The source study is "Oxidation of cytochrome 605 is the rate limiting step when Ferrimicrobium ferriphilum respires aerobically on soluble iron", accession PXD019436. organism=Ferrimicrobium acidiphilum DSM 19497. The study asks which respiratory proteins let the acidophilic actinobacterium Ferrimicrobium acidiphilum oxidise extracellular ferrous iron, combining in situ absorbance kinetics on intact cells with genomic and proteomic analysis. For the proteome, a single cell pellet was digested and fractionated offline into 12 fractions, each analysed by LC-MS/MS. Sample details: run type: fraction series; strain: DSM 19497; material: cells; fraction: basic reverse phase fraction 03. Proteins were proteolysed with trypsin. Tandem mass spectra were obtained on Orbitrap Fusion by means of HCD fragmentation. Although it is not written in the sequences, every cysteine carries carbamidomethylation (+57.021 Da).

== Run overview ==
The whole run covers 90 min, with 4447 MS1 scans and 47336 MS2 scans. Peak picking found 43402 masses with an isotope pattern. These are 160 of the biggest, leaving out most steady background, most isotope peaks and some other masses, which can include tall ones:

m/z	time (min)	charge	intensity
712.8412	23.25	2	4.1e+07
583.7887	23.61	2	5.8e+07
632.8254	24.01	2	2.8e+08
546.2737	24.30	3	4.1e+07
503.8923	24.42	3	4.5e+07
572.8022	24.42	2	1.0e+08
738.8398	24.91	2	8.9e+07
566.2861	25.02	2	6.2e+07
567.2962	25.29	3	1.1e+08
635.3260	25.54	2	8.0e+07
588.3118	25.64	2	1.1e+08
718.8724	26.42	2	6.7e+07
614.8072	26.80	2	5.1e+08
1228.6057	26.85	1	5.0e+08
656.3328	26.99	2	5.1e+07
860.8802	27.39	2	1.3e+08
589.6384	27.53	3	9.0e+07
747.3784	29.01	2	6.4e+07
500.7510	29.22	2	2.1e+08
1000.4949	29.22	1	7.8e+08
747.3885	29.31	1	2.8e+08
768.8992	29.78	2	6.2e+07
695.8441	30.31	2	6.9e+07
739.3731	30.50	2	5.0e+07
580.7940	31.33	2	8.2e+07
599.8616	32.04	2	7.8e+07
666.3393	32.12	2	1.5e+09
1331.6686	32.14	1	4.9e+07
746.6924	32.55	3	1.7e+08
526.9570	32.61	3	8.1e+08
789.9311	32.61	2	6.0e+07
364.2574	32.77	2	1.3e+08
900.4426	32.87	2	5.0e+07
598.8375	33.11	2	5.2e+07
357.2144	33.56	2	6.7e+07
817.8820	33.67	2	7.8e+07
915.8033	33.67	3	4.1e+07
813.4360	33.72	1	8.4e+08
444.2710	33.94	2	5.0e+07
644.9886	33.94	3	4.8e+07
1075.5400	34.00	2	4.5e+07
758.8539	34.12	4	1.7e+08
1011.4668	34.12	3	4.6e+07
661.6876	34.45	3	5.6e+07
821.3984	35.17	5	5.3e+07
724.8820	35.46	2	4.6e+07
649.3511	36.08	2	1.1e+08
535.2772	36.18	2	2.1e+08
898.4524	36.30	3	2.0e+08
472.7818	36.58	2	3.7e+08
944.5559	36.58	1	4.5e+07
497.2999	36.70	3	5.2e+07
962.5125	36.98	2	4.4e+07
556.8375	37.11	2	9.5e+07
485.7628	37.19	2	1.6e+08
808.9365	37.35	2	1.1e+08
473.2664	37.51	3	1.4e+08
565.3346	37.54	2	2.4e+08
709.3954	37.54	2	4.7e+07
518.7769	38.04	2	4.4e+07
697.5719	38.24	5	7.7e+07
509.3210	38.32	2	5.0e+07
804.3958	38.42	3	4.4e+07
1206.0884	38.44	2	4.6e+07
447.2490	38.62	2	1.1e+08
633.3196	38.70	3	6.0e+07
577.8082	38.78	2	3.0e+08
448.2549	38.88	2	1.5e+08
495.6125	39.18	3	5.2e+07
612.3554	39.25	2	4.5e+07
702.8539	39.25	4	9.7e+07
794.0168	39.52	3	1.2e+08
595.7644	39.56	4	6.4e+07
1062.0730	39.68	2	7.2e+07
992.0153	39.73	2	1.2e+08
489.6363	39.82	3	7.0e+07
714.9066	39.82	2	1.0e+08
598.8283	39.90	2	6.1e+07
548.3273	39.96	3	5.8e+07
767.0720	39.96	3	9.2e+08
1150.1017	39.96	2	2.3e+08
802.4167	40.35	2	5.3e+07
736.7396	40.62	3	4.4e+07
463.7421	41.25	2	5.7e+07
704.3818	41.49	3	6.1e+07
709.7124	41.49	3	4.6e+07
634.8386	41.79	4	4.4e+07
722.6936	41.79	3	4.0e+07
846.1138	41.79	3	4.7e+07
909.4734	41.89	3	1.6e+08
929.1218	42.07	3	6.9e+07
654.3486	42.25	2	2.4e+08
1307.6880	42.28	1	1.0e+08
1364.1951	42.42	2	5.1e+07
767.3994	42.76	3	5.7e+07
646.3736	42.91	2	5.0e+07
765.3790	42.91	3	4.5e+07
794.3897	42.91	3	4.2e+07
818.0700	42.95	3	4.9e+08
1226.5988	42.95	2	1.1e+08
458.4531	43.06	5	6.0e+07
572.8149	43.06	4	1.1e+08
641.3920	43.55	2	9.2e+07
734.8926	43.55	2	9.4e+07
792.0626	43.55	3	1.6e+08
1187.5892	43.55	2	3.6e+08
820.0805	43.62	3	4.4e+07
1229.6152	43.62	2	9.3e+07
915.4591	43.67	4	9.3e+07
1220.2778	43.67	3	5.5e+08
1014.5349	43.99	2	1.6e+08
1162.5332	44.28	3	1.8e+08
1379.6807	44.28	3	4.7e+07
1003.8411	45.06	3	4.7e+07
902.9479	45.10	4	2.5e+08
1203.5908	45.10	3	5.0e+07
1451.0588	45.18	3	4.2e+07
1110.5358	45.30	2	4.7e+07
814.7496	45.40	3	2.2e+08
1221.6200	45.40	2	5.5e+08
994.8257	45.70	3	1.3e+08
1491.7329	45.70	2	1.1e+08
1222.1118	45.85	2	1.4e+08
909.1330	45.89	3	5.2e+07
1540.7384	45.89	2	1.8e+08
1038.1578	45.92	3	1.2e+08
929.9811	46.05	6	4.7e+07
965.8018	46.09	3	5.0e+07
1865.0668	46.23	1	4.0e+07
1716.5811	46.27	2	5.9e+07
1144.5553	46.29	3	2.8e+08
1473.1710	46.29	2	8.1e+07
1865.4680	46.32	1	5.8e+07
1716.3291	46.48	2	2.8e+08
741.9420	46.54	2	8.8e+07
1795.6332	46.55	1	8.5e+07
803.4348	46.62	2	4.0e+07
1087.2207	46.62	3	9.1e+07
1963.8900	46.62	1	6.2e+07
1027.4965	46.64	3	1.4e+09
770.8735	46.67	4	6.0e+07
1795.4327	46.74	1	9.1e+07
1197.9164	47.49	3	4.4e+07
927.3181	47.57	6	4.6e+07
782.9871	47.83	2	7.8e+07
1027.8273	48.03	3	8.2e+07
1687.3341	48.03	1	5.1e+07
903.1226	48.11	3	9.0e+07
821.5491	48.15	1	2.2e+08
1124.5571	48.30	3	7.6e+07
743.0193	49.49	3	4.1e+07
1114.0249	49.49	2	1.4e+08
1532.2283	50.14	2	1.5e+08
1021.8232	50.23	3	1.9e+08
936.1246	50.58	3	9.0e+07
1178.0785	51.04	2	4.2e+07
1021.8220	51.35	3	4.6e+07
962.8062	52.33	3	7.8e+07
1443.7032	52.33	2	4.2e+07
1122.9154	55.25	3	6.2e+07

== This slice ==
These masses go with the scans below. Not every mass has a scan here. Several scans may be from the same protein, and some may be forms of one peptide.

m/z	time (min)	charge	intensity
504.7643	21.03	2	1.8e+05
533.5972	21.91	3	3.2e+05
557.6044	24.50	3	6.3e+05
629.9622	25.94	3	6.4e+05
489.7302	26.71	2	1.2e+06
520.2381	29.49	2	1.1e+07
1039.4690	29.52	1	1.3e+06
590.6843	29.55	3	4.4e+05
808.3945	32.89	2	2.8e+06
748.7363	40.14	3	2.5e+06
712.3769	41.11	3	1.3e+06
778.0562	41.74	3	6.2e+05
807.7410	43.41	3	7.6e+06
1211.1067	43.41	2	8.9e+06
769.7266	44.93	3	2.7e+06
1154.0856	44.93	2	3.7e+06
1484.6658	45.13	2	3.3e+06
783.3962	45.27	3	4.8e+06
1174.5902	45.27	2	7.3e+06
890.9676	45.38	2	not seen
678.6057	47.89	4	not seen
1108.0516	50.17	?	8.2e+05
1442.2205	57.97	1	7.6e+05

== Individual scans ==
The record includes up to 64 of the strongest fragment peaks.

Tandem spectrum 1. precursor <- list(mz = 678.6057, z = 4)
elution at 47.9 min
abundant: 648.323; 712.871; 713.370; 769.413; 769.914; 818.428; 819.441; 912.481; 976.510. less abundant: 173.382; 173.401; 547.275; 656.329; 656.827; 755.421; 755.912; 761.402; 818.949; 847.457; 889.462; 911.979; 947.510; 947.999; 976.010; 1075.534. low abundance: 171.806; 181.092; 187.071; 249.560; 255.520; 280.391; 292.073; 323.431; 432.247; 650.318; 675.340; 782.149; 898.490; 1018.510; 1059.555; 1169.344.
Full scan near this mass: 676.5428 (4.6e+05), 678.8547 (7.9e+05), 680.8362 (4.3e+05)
Marked peaks: 432.247 y4; 547.275 y5; 648.323 y6; 761.402 y7; 818.428 y8; 889.462 y9; 1018.510 y10; 1075.534 y11; 1059.555 b9; 656.329 b11(2+); 712.871 b12(2+); 769.413 b13(2+); 818.949 b14(2+); 847.457 b15(2+); 911.979 b16(2+); 976.010 b18(2+); 187.071 int GE; 656.827 b11(2+)+i; 713.370 b12(2+)+i; 769.914 b13(2+)+i; 912.481 b16(2+)+i; 976.510 b18(2+)+i
Call: DRQQFLSALHDLLVGEAGITDEVGK (confidence 99%)
From: DNA repair protein RecN (recN, A0A0D8FYB3)

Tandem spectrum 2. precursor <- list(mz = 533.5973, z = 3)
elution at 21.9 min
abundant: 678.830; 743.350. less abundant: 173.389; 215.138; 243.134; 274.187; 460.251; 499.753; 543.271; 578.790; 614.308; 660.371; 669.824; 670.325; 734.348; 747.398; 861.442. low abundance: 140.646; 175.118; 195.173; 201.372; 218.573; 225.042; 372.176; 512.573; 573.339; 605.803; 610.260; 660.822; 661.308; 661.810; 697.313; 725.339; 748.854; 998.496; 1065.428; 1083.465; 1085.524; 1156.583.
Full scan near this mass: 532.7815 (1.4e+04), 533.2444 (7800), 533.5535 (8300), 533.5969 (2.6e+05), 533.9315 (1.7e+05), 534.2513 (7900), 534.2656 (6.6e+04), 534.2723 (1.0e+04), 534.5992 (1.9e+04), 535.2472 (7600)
Marked peaks: 175.118 y1; 274.187 y2; 460.251 y4; 573.339 y5; 660.371 y6; 747.398 y7; 861.442 y8; 998.496 y9; 499.753 y9(2+); 1085.524 y10; 543.271 y10(2+); 578.790 y11(2+); 614.308 y12(2+); 678.830 y13(2+); 743.350 y14(2+); 243.134 b2; 372.176 b3; 669.824 y13-18(2+); 734.348 y14-18(2+); 215.138 a2; 670.325 y13-18(2+)+i
Call: LEEAASHNSSIGEVR (confidence 99%)
From: alanine--glyoxylate transaminase (davT2, A0A0D8FY66)

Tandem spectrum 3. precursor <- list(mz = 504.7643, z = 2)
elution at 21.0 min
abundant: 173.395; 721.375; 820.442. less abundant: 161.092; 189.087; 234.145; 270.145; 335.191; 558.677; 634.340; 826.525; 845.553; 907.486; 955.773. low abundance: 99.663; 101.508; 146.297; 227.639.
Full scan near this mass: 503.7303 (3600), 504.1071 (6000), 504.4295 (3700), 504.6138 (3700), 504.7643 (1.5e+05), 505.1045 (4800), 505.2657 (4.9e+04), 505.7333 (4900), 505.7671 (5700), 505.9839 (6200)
Marked peaks: 234.145 y2; 335.191 y3; 634.340 y6; 721.375 y7; 820.442 y8; 189.087 b2; 270.145 b3-18; 161.092 a2
Call: TSVSEGLTSK (confidence 99%)
From: Leucine-specific-binding protein (livK, A0A0D8FQH3)

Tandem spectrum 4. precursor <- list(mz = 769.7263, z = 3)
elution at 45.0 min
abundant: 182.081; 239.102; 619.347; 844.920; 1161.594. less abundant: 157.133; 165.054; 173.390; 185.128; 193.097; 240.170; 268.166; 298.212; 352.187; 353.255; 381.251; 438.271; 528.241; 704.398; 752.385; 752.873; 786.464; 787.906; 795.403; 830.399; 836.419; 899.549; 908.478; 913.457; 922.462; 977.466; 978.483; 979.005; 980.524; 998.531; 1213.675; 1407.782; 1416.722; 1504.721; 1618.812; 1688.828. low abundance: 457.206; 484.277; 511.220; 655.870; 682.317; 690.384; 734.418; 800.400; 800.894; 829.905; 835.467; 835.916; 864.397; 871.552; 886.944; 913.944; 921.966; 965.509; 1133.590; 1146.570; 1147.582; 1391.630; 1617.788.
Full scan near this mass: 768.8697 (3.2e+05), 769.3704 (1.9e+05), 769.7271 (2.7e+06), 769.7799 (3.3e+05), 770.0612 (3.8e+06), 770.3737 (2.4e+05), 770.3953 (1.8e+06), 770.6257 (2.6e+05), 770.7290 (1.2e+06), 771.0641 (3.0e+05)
Marked peaks: 182.081 y1; 239.102 y2; 352.187 y3; 619.347 y6; 690.384 y7; 1146.570 y12; 185.128 b2; 298.212 b3; 484.277 b5; 734.418 b7; 835.467 b8; 998.531 b9; 1161.594 b10; 1416.722 b13; 752.385 b14(2+); 1617.788 b15; 1688.828 b16; 844.920 b16(2+); 921.966 b18(2+); 978.483 b19(2+); 980.524 b9-18; 800.400 b15-18(2+); 800.894 b15-17(2+); 835.916 b16-18(2+); 157.133 a2; 268.166 int PGL; 381.251 int PGLL; 438.271 int PGLLG; 457.206 int PSASN; 511.220 int YYPS; 528.241 int PSASNA; 922.462 b18(2+)+i; 1147.582 y12+i
Call: ALLADIHTYYPSASNAPGLLGY (confidence 99%)
From: Leucine-specific-binding protein (livK, A0A0D8FQH3)

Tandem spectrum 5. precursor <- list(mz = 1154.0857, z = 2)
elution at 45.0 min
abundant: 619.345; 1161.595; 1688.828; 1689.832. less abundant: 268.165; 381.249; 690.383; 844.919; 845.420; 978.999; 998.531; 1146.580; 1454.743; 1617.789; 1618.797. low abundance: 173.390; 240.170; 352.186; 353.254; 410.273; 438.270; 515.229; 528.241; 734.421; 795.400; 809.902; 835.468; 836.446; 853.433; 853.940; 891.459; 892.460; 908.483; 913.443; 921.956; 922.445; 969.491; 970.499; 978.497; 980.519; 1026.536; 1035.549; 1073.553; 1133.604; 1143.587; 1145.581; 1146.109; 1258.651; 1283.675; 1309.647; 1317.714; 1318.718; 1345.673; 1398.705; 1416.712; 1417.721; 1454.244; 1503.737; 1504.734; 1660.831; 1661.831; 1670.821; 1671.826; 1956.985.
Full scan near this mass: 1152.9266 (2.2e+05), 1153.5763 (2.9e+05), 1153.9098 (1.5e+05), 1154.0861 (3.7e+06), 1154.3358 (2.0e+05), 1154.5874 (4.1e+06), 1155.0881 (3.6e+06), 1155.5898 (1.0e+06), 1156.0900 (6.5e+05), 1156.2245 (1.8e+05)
The same neutral mass as scan 4, at another charge and at about the same time. The peaks in common include that scan's b16, b16(2+), b18(2+), b19(2+), y3, y6, y7 and y12.
Marked peaks: 352.186 y3; 619.345 y6; 690.383 y7; 891.459 y9; 1146.580 y12; 1309.647 y13; 734.421 b7; 835.468 b8; 998.531 b9; 1161.595 b10; 1258.651 b11; 1345.673 b12; 1416.712 b13; 1503.737 b14; 1617.789 b15; 1688.828 b16; 844.919 b16(2+); 921.956 b18(2+); 978.497 b19(2+); 980.519 b9-18; 1143.587 b10-18; 1398.705 b13-18; 1670.821 b16-18; 913.443 b18-17(2+); 969.491 b19-18(2+); 1133.604 a10; 1660.831 a16; 1145.581 precursor-17(2+); 268.165 int PGL; 381.249 int PGLL; 438.270 int PGLLG; 528.241 int PSASNA; 845.420 b16(2+)+i; 892.460 y9+i; 978.999 b19(2+)+i; 1417.721 b13+i; 1504.734 b14+i; 1618.797 b15+i; 1661.831 a16+i; 1671.826 b16-18+i; 1689.832 b16+i
Call: ALLADIHTYYPSASNAPGLLGY (confidence 99%)
From: Leucine-specific-binding protein (livK, A0A0D8FQH3)

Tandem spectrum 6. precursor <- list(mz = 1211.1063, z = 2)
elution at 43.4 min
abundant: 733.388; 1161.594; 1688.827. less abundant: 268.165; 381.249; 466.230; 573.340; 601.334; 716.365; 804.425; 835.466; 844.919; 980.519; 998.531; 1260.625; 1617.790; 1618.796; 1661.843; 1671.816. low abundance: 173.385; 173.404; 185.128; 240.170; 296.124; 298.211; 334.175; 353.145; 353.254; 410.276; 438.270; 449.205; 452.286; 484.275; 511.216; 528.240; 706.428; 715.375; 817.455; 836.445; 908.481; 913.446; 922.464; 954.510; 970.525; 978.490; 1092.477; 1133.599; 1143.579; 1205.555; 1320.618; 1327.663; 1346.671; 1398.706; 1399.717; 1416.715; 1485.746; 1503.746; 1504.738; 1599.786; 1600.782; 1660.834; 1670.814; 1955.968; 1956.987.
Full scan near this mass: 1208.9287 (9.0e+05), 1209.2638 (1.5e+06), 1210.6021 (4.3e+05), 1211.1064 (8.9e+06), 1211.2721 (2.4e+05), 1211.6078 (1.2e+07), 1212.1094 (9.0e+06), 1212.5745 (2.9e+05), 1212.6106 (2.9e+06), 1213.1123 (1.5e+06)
Compared with scan 4, the neutral mass is about 114.04 Da heavier. Recurring here: scan 4's b8, b9, b10, b13, b15, b16, b16(2+) and b19(2+). Shifted by that mass: scan 4's y1 to 296.124 (y2 here), y2 to 353.145 (y3 here), y3 to 466.230 (y4 here), y6 to 733.388 (y7 here), y7 to 804.425 (y8 here).
Marked peaks: 296.124 y2; 353.145 y3; 466.230 y4; 733.388 y7; 804.425 y8; 1260.625 y13; 185.128 b2; 298.211 b3; 484.275 b5; 835.466 b8; 998.531 b9; 1161.594 b10; 1416.715 b13; 1503.746 b14; 1617.790 b15; 1688.827 b16; 844.919 b16(2+); 978.490 b19(2+); 449.205 y4-17; 716.365 y7-17; 817.455 b8-18; 980.519 b9-18; 1143.579 b10-18; 1327.663 b12-18; 1398.706 b13-18; 1485.746 b14-18; 1599.786 b15-18; 1670.814 b16-18; 913.446 b18-17(2+); 1133.599 a10; 1660.834 a16; 268.165 int PGL; 334.175 int LGY; 381.249 int PGLL; 438.270 int PGLLG; 511.216 int YYPS; 528.240 int PSASNA; 601.334 int PGLLGY; 1399.717 b13-18+i; 1504.738 b14+i; 1600.782 b15-18+i; 1618.796 b15+i; 1661.843 a16+i; 1671.816 b16-18+i
Call: ALLADIHTYYPSASNAPGLLGYN (confidence 99%)
From: Leucine-specific-binding protein (livK, A0A0D8FQH3)

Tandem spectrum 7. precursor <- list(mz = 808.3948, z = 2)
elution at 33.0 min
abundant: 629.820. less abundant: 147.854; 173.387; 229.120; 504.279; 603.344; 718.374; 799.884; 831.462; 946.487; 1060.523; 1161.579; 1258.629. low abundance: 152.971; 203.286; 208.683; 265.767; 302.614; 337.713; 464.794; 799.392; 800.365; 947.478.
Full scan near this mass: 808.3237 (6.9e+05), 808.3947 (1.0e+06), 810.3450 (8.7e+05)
Marked peaks: 504.279 y4; 603.344 y5; 718.374 y6; 831.462 y7; 946.487 y8; 1060.523 y9; 1161.579 y10; 1258.629 y11; 629.820 y11(2+); 229.120 b2; 799.392 precursor-18(2+); 799.884 precursor-17(2+)
Call: LDEPTNDLDVDTLR (confidence 99%)
From: Energy-dependent translational throttle protein EttA (ettA, A0A0D8FU70)

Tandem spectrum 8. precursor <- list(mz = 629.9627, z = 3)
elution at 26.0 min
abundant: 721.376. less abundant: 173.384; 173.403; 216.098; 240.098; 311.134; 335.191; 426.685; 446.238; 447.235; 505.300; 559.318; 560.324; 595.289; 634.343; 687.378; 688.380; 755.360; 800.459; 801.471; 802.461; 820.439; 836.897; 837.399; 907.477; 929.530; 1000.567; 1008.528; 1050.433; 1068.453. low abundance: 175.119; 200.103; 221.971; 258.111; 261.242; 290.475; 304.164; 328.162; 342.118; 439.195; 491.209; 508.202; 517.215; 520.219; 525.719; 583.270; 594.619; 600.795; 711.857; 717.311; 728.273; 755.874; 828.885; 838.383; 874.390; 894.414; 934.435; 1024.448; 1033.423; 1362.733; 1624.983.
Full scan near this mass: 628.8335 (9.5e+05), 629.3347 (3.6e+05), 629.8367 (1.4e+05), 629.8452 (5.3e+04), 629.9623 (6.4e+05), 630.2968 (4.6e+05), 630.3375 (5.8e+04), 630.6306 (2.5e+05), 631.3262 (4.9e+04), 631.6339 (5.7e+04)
Relative to scan 3, this peptide measures about 879.35 Da heavier. Recurring here: scan 3's y3, y6, y7 and y8. Shifted by that mass: scan 3's b2 to 1068.453 (b9 here).
Marked peaks: 335.191 y3; 505.300 y5; 634.343 y6; 721.376 y7; 820.439 y8; 907.477 y9; 1008.528 y10; 711.857 y13(2+); 755.360 y14(2+); 836.897 y15(2+); 216.098 b2; 491.209 b8(2+); 1068.453 b9; 1050.433 b9-18; 525.719 b9-18(2+); 837.399 y15(2+)+i
Call: TNYSHNYTSVSEGLTSK (confidence 99%)
From: Leucine-specific-binding protein (livK, A0A0D8FQH3)

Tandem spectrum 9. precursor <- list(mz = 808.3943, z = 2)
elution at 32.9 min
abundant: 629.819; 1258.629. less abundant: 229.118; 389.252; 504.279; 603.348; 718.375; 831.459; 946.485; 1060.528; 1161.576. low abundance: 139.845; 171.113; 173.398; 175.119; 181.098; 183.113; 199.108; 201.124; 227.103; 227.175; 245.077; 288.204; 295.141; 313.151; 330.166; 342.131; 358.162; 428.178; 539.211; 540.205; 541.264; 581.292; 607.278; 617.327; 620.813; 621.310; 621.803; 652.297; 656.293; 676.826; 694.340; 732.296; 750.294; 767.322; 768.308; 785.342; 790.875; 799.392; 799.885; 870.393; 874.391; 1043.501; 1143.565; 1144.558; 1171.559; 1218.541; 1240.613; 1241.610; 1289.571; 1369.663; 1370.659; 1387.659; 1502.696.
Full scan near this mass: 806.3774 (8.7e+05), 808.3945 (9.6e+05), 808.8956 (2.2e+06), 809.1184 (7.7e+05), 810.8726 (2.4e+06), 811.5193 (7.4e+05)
Same precursor as scan 7 and at about the same time. The peaks in common include scan 7's y5, y6, y7, y8, y9, y10, y11 and y11(2+).
Marked peaks: 175.119 y1; 288.204 y2; 389.252 y3; 504.279 y4; 603.348 y5; 718.375 y6; 831.459 y7; 946.485 y8; 1060.528 y9; 1161.576 y10; 581.292 y10(2+); 1258.629 y11; 629.819 y11(2+); 694.340 y12(2+); 1502.696 y13; 229.118 b2; 358.162 b3; 1043.501 y9-17; 1143.565 y10-18; 1144.558 y10-17; 1240.613 y11-18; 1241.610 y11-17; 620.813 y11-18(2+); 621.310 y11-17(2+); 1369.663 y12-18; 652.297 b6-18; 767.322 b7-18; 768.308 b7-17; 201.124 a2; 330.166 a3; 799.392 precursor-18(2+); 799.885 precursor-17(2+); 171.113 int PT-28; 181.098 int PT-18; 199.108 int PT; 227.103 int EP; 245.077 int DE; 295.141 int PTN-18; 313.151 int PTN; 342.131 int DEP; 428.178 int PTND; 541.264 int PTNDL; 656.293 int PTNDLD; 1370.659 y12-18+i
Call: LDEPTNDLDVDTLR (confidence 99%)
From: Energy-dependent translational throttle protein EttA (ettA, A0A0D8FU70)

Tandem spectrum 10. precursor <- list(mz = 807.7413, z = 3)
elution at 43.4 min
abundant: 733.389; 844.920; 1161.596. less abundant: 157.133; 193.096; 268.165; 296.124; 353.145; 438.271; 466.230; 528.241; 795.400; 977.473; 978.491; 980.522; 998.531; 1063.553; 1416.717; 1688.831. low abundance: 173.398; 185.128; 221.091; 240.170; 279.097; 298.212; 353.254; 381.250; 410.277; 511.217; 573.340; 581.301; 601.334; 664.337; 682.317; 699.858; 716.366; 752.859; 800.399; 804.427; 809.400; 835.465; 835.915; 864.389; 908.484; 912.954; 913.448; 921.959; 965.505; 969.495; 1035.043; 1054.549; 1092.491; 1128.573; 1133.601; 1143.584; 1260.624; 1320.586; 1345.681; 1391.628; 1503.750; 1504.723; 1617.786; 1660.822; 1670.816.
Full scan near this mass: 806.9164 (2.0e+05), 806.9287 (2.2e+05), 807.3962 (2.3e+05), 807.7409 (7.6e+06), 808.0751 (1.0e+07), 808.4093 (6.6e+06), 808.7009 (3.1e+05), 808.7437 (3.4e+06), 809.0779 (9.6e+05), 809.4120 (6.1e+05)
Same neutral mass as scan 6, at another charge and at about the same time. Shared peaks include that scan's b16(2+), b19(2+), y2, y3, y4, y7, y8 and y13.
Marked peaks: 296.124 y2; 353.145 y3; 466.230 y4; 733.389 y7; 804.427 y8; 1260.624 y13; 185.128 b2; 298.212 b3; 835.465 b8; 998.531 b9; 1161.596 b10; 581.301 b10(2+); 1345.681 b12; 1416.717 b13; 1503.750 b14; 1617.786 b15; 809.400 b15(2+); 1688.831 b16; 844.920 b16(2+); 921.959 b18(2+); 978.491 b19(2+); 1035.043 b20(2+); 1063.553 b21(2+); 279.097 y2-17; 716.366 y7-17; 980.522 b9-18; 1143.584 b10-18; 664.337 b12-18(2+); 699.858 b13-18(2+); 800.399 b15-18(2+); 1670.816 b16-18; 835.915 b16-18(2+); 912.954 b18-18(2+); 913.448 b18-17(2+); 969.495 b19-18(2+); 1054.549 b21-18(2+); 157.133 a2; 1133.601 a10; 193.096 int GY-28; 221.091 int GY; 268.165 int PGL; 381.250 int PGLL; 438.271 int PGLLG; 511.217 int YYPS; 528.241 int PSASNA; 601.334 int PGLLGY
Call: ALLADIHTYYPSASNAPGLLGYN (confidence 99%)
From: Leucine-specific-binding protein (livK, A0A0D8FQH3)

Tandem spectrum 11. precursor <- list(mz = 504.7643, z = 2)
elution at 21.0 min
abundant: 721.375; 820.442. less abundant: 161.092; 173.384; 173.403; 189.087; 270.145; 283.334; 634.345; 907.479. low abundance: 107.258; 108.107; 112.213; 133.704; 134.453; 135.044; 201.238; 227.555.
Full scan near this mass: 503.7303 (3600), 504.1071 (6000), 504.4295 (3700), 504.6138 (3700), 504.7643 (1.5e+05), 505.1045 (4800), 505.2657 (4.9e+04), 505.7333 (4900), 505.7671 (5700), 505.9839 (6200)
The same precursor as scan 3 and at about the same time. Shared peaks include that scan's b2, y6, y7 and y8.
Marked peaks: 634.345 y6; 721.375 y7; 820.442 y8; 907.479 y9; 189.087 b2; 270.145 b3-18; 161.092 a2
Call: TSVSEGLTSK (confidence 90%)
From: Leucine-specific-binding protein (livK, A0A0D8FQH3)

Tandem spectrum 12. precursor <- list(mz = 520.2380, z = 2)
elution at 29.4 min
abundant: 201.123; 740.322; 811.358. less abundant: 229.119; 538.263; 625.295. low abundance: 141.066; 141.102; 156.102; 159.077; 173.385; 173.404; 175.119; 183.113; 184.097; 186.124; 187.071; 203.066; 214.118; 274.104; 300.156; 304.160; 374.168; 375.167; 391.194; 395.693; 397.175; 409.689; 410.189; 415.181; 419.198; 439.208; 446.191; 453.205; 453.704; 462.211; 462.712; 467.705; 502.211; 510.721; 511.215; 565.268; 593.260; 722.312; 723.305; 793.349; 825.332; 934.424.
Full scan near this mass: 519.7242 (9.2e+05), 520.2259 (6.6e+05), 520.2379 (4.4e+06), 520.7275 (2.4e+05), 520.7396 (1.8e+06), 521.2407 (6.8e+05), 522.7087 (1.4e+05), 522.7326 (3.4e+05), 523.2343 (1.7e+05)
Marked peaks: 175.119 y1; 304.160 y2; 391.194 y3; 538.263 y4; 625.295 y5; 740.322 y6; 811.358 y7; 229.119 b2; 300.156 b3; 415.181 b4; 502.211 b5; 374.168 y3-17; 722.312 y6-18; 793.349 y7-18; 397.175 b4-18; 201.123 a2; 159.077 int AD-28; 187.071 int AD; 203.066 int DS; 274.104 int ADS
Call: DLADSFSER (confidence 99%)
From: Succinate-semialdehyde dehydrogenase [NADP(+)] GabD (gabD2, A0A0D8FTL2)

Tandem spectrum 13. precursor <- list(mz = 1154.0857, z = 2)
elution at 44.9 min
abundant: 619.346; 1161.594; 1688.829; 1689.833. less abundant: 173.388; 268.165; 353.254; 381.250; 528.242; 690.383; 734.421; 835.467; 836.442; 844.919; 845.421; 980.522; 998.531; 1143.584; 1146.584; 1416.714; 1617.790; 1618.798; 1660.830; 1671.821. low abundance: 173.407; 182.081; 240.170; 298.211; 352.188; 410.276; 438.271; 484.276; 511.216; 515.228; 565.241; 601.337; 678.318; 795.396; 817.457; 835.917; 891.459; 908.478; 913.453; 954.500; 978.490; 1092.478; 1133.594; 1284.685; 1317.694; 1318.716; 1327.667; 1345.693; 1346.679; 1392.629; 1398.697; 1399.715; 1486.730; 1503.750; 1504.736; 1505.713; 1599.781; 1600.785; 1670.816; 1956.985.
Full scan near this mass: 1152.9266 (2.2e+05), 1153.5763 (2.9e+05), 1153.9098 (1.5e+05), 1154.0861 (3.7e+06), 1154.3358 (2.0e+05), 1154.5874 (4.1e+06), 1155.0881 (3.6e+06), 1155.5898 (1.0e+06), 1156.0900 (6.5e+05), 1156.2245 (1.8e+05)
Same precursor as scan 5 and at about the same time. The peaks in common include scan 5's b16, b16(2+), b19(2+), y3, y6, y7, y9 and y12.
Marked peaks: 182.081 y1; 352.188 y3; 619.346 y6; 690.383 y7; 891.459 y9; 1146.584 y12; 298.211 b3; 484.276 b5; 734.421 b7; 835.467 b8; 998.531 b9; 1161.594 b10; 1416.714 b13; 1503.750 b14; 1617.790 b15; 1688.829 b16; 844.919 b16(2+); 978.490 b19(2+); 817.457 b8-18; 980.522 b9-18; 1143.584 b10-18; 1327.667 b12-18; 1398.697 b13-18; 1599.781 b15-18; 1670.816 b16-18; 835.917 b16-18(2+); 1133.594 a10; 1660.830 a16; 268.165 int PGL; 381.250 int PGLL; 438.271 int PGLLG; 511.216 int YYPS; 528.242 int PSASNA; 565.241 int HTYY; 845.421 b16(2+)+i; 1600.785 b15-18+i; 1618.798 b15+i; 1671.821 b16-18+i; 1689.833 b16+i
Call: ALLADIHTYYPSASNAPGLLGY (confidence 99%)
From: Leucine-specific-binding protein (livK, A0A0D8FQH3)

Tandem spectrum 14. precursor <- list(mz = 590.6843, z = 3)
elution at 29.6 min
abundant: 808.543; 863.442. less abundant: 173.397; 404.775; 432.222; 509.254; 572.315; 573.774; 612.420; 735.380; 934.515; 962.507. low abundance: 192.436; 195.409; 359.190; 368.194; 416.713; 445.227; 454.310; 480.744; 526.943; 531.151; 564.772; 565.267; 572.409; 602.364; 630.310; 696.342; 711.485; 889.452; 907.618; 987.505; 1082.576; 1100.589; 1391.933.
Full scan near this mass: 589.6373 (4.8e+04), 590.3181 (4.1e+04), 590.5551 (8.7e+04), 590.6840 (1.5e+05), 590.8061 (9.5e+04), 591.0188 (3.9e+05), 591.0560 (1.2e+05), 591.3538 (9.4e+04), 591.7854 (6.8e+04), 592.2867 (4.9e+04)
Marked peaks: 612.420 y5; 711.485 y6; 808.543 y7; 404.775 y7(2+); 907.618 y8; 454.310 y8(2+); 572.315 b6; 735.380 b7; 368.194 b7(2+); 863.442 b8; 432.222 b8(2+); 962.507 b9; 359.190 b7-18(2+); 934.515 a9
Call: RVGGTTYQVPVLVKPR (confidence 90%)
From: Small ribosomal subunit protein uS7 (rpsG, A0A0D8FWS8)

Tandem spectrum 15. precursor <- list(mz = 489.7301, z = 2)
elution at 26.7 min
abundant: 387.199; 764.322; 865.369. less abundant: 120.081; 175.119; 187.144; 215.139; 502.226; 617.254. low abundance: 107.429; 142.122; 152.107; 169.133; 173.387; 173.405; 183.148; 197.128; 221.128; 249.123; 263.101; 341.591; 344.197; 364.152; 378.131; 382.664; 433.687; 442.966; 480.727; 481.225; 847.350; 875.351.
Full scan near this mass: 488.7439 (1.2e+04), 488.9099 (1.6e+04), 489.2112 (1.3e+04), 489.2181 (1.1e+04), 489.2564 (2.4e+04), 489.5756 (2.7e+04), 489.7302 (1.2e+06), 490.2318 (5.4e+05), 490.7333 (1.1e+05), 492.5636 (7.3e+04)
Marked peaks: 175.119 y1; 387.199 y3; 502.226 y4; 617.254 y5; 764.322 y6; 382.664 y6(2+); 865.369 y7; 215.139 b2; 197.128 b2-18; 344.197 b3-18; 187.144 a2; 480.727 precursor-18(2+); 221.128 int TF-28; 249.123 int TF; 263.101 int FD; 364.152 int TFD; 378.131 int FDD; 120.081 Imm-F; 481.225 precursor-18(2+)+i
Call: ITFDDPDR (confidence 99%)
From: DNA repair protein RecN (recN, A0A0D8FYB3)

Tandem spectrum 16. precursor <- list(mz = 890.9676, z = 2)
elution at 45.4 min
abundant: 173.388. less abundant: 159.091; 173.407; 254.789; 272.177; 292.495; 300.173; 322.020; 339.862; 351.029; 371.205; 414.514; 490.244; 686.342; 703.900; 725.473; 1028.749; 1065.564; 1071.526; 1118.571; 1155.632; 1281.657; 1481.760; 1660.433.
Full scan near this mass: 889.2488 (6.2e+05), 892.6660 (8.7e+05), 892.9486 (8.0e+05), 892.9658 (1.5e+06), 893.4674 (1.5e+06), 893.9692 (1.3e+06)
Marked peaks: 725.473 y6; 1281.657 y10; 1481.760 y12; 300.173 b2; 272.177 a2; 159.091 Imm-W
Call: WISLYYDDPIQIVR (confidence 85%)
From: alanine--glyoxylate transaminase (davT2, A0A0D8FY66)

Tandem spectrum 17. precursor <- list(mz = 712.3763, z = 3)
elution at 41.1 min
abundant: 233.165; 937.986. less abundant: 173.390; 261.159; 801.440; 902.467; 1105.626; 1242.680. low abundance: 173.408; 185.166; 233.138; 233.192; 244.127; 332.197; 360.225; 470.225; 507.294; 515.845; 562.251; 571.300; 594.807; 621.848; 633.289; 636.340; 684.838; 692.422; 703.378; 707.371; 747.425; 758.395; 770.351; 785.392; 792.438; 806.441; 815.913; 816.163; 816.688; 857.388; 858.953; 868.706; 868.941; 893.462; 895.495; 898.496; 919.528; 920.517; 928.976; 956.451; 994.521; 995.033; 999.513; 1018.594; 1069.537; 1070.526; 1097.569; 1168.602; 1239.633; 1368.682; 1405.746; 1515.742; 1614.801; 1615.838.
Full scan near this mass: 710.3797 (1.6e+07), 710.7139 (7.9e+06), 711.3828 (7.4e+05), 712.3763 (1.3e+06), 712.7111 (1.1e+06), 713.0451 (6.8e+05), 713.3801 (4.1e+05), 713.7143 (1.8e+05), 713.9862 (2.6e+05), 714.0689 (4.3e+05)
Marked peaks: 360.225 y3; 507.294 y4; 636.340 y5; 707.371 y6; 806.441 y7; 919.528 y8; 1018.594 y9; 1105.626 y10; 1242.680 y11; 621.848 y11(2+); 1405.746 y12; 703.378 y12(2+); 801.440 y14(2+); 858.953 y15(2+); 902.467 y16(2+); 994.521 y18(2+); 261.159 b2; 332.197 b3; 937.986 b17(2+); 244.127 y2-17; 792.438 y14-18(2+); 893.462 y16-18(2+); 928.976 b17-18(2+); 233.165 a2
Call: FIASDPVYHSVLVAQ[+0.9840]FVNK (confidence 95%)
From: Small ribosomal subunit protein uS7 (rpsG, A0A0D8FWS8)

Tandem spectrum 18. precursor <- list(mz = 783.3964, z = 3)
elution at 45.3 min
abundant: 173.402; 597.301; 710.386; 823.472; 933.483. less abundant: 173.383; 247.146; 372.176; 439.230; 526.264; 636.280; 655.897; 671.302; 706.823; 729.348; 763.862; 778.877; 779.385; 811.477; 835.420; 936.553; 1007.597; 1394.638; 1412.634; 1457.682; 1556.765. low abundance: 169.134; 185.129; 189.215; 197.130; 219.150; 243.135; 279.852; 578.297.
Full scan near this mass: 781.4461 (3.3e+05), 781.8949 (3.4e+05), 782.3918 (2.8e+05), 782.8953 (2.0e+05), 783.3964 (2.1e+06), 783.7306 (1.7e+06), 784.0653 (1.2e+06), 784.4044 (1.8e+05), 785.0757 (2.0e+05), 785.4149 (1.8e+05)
Marked peaks: 439.230 y3; 526.264 y4; 597.301 y5; 710.386 y6; 823.472 y7; 936.553 y8; 1007.597 y9; 247.146 b2; 1412.634 b14; 578.297 b5-18; 1394.638 b14-18; 219.150 a2; 185.129 int AL
Call: VFFTTSGTEANDAALLLASTYR (confidence 90%)
From: alanine--glyoxylate transaminase (davT2, A0A0D8FY66)

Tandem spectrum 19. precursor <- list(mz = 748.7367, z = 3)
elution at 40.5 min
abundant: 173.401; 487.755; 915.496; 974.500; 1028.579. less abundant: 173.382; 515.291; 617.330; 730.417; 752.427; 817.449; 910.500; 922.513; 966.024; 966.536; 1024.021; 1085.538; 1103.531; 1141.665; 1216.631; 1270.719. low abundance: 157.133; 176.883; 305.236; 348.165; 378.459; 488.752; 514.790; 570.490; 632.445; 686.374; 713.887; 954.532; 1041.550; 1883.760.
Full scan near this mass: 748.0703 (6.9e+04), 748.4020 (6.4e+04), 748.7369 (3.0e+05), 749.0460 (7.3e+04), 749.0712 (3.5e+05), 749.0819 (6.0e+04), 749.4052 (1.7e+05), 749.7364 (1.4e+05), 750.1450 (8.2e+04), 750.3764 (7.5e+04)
Marked peaks: 617.330 y5; 730.417 y6; 974.500 y8; 487.755 y8(2+); 1103.531 y9; 1216.631 y10; 752.427 b7; 915.496 b8; 1028.579 b9; 514.790 b9(2+); 1141.665 b10; 1270.719 b11; 910.500 y8-64; 1085.538 y9-18
Call: IIHSSTLYLIEPM[+15.9949]IELAER (confidence 90%)
From: alanine--glyoxylate transaminase (davT2, A0A0D8FY66)

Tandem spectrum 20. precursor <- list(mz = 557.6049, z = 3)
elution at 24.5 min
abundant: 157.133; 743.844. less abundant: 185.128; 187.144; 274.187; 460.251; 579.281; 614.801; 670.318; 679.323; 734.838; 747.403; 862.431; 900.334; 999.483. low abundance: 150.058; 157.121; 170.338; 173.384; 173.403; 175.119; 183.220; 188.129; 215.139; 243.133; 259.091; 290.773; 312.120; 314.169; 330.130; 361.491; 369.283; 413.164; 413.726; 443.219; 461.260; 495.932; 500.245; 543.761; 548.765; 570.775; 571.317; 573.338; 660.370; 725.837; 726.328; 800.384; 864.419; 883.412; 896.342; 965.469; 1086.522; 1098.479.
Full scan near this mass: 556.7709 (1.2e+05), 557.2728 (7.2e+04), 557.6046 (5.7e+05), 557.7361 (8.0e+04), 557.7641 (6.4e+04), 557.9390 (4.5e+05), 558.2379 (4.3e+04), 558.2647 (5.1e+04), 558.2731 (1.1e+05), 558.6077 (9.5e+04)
Relative to scan 2, the neutral mass is about 72.02 Da heavier. Recurring here: that scan's y1, y2, y4, y5, y6 and y7. Moved by the same mass, divided by the ion's charge: that scan's y10(2+) to 579.281 (y11(2+) here), y11(2+) to 614.801 (y12(2+) here).
Marked peaks: 175.119 y1; 274.187 y2; 460.251 y4; 573.338 y5; 660.370 y6; 747.403 y7; 862.431 y8; 999.483 y9; 500.245 y9(2+); 1086.522 y10; 543.761 y10(2+); 579.281 y11(2+); 614.801 y12(2+); 679.323 y13(2+); 743.844 y14(2+); 800.384 y15(2+); 185.128 b2; 314.169 b3; 443.219 b4; 1098.479 b11; 570.775 y11-17(2+); 670.318 y13-18(2+); 734.838 y14-18(2+); 157.133 a2; 215.139 int LE-28; 243.133 int LE; 259.091 int EE; 312.120 int EEA-18; 330.130 int EEA
Call: ALEEAASHN[+0.9840]SSIGEVR (confidence 99%)
From: alanine--glyoxylate transaminase (davT2, A0A0D8FY66)

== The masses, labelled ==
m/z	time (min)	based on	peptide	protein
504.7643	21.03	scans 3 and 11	TSVSEGLTSK	livK
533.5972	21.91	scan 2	LEEAASHNSSIGEVR	davT2
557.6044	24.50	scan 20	ALEEAASHN[+0.9840]SSIGEVR	davT2
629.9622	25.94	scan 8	TNYSHNYTSVSEGLTSK	livK
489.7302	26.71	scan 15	ITFDDPDR	recN
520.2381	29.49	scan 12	DLADSFSER	gabD2
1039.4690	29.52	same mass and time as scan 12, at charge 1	DLADSFSER	gabD2
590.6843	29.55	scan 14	RVGGTTYQVPVLVKPR	rpsG
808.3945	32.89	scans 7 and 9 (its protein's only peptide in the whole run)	LDEPTNDLDVDTLR	ettA (rests on one peptide)
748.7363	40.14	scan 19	IIHSSTLYLIEPM[+15.9949]IELAER	davT2
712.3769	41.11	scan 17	FIASDPVYHSVLVAQ[+0.9840]FVNK	rpsG
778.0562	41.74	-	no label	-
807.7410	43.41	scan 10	ALLADIHTYYPSASNAPGLLGYN	livK
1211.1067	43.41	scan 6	ALLADIHTYYPSASNAPGLLGYN	livK
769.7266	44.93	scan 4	ALLADIHTYYPSASNAPGLLGY	livK
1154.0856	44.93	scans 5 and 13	ALLADIHTYYPSASNAPGLLGY	livK
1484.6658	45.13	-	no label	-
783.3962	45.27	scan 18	VFFTTSGTEANDAALLLASTYR	davT2
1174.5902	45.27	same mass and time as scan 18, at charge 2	VFFTTSGTEANDAALLLASTYR	davT2
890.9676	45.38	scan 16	WISLYYDDPIQIVR	davT2
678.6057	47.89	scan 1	DRQQFLSALHDLLVGEAGITDEVGK	recN
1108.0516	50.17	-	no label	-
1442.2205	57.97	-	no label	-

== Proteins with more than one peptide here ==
- Scans 1 and 15: 2 peptides of DNA repair protein RecN (recN, A0A0D8FYB3). These scans cover residues 205-229 and 370-377 of its 527 residues.
- Scans 2, 16, 18, 19 and 20: 5 peptides of alanine--glyoxylate transaminase (davT2, A0A0D8FY66). These scans cover residues 16-29, 73-91, 103-124 and 337-352 of its 428 residues.
- Scans 3, 4, 5, 6, 8, 10, 11 and 13: 4 peptides of Leucine-specific-binding protein (livK, A0A0D8FQH3). These scans cover residues 299-338 of its 421 residues.
- Scans 14 and 17: 2 peptides of Small ribosomal subunit protein uS7 (rpsG, A0A0D8FWS8). These scans cover residues 11-29 and 79-94 of its 156 residues.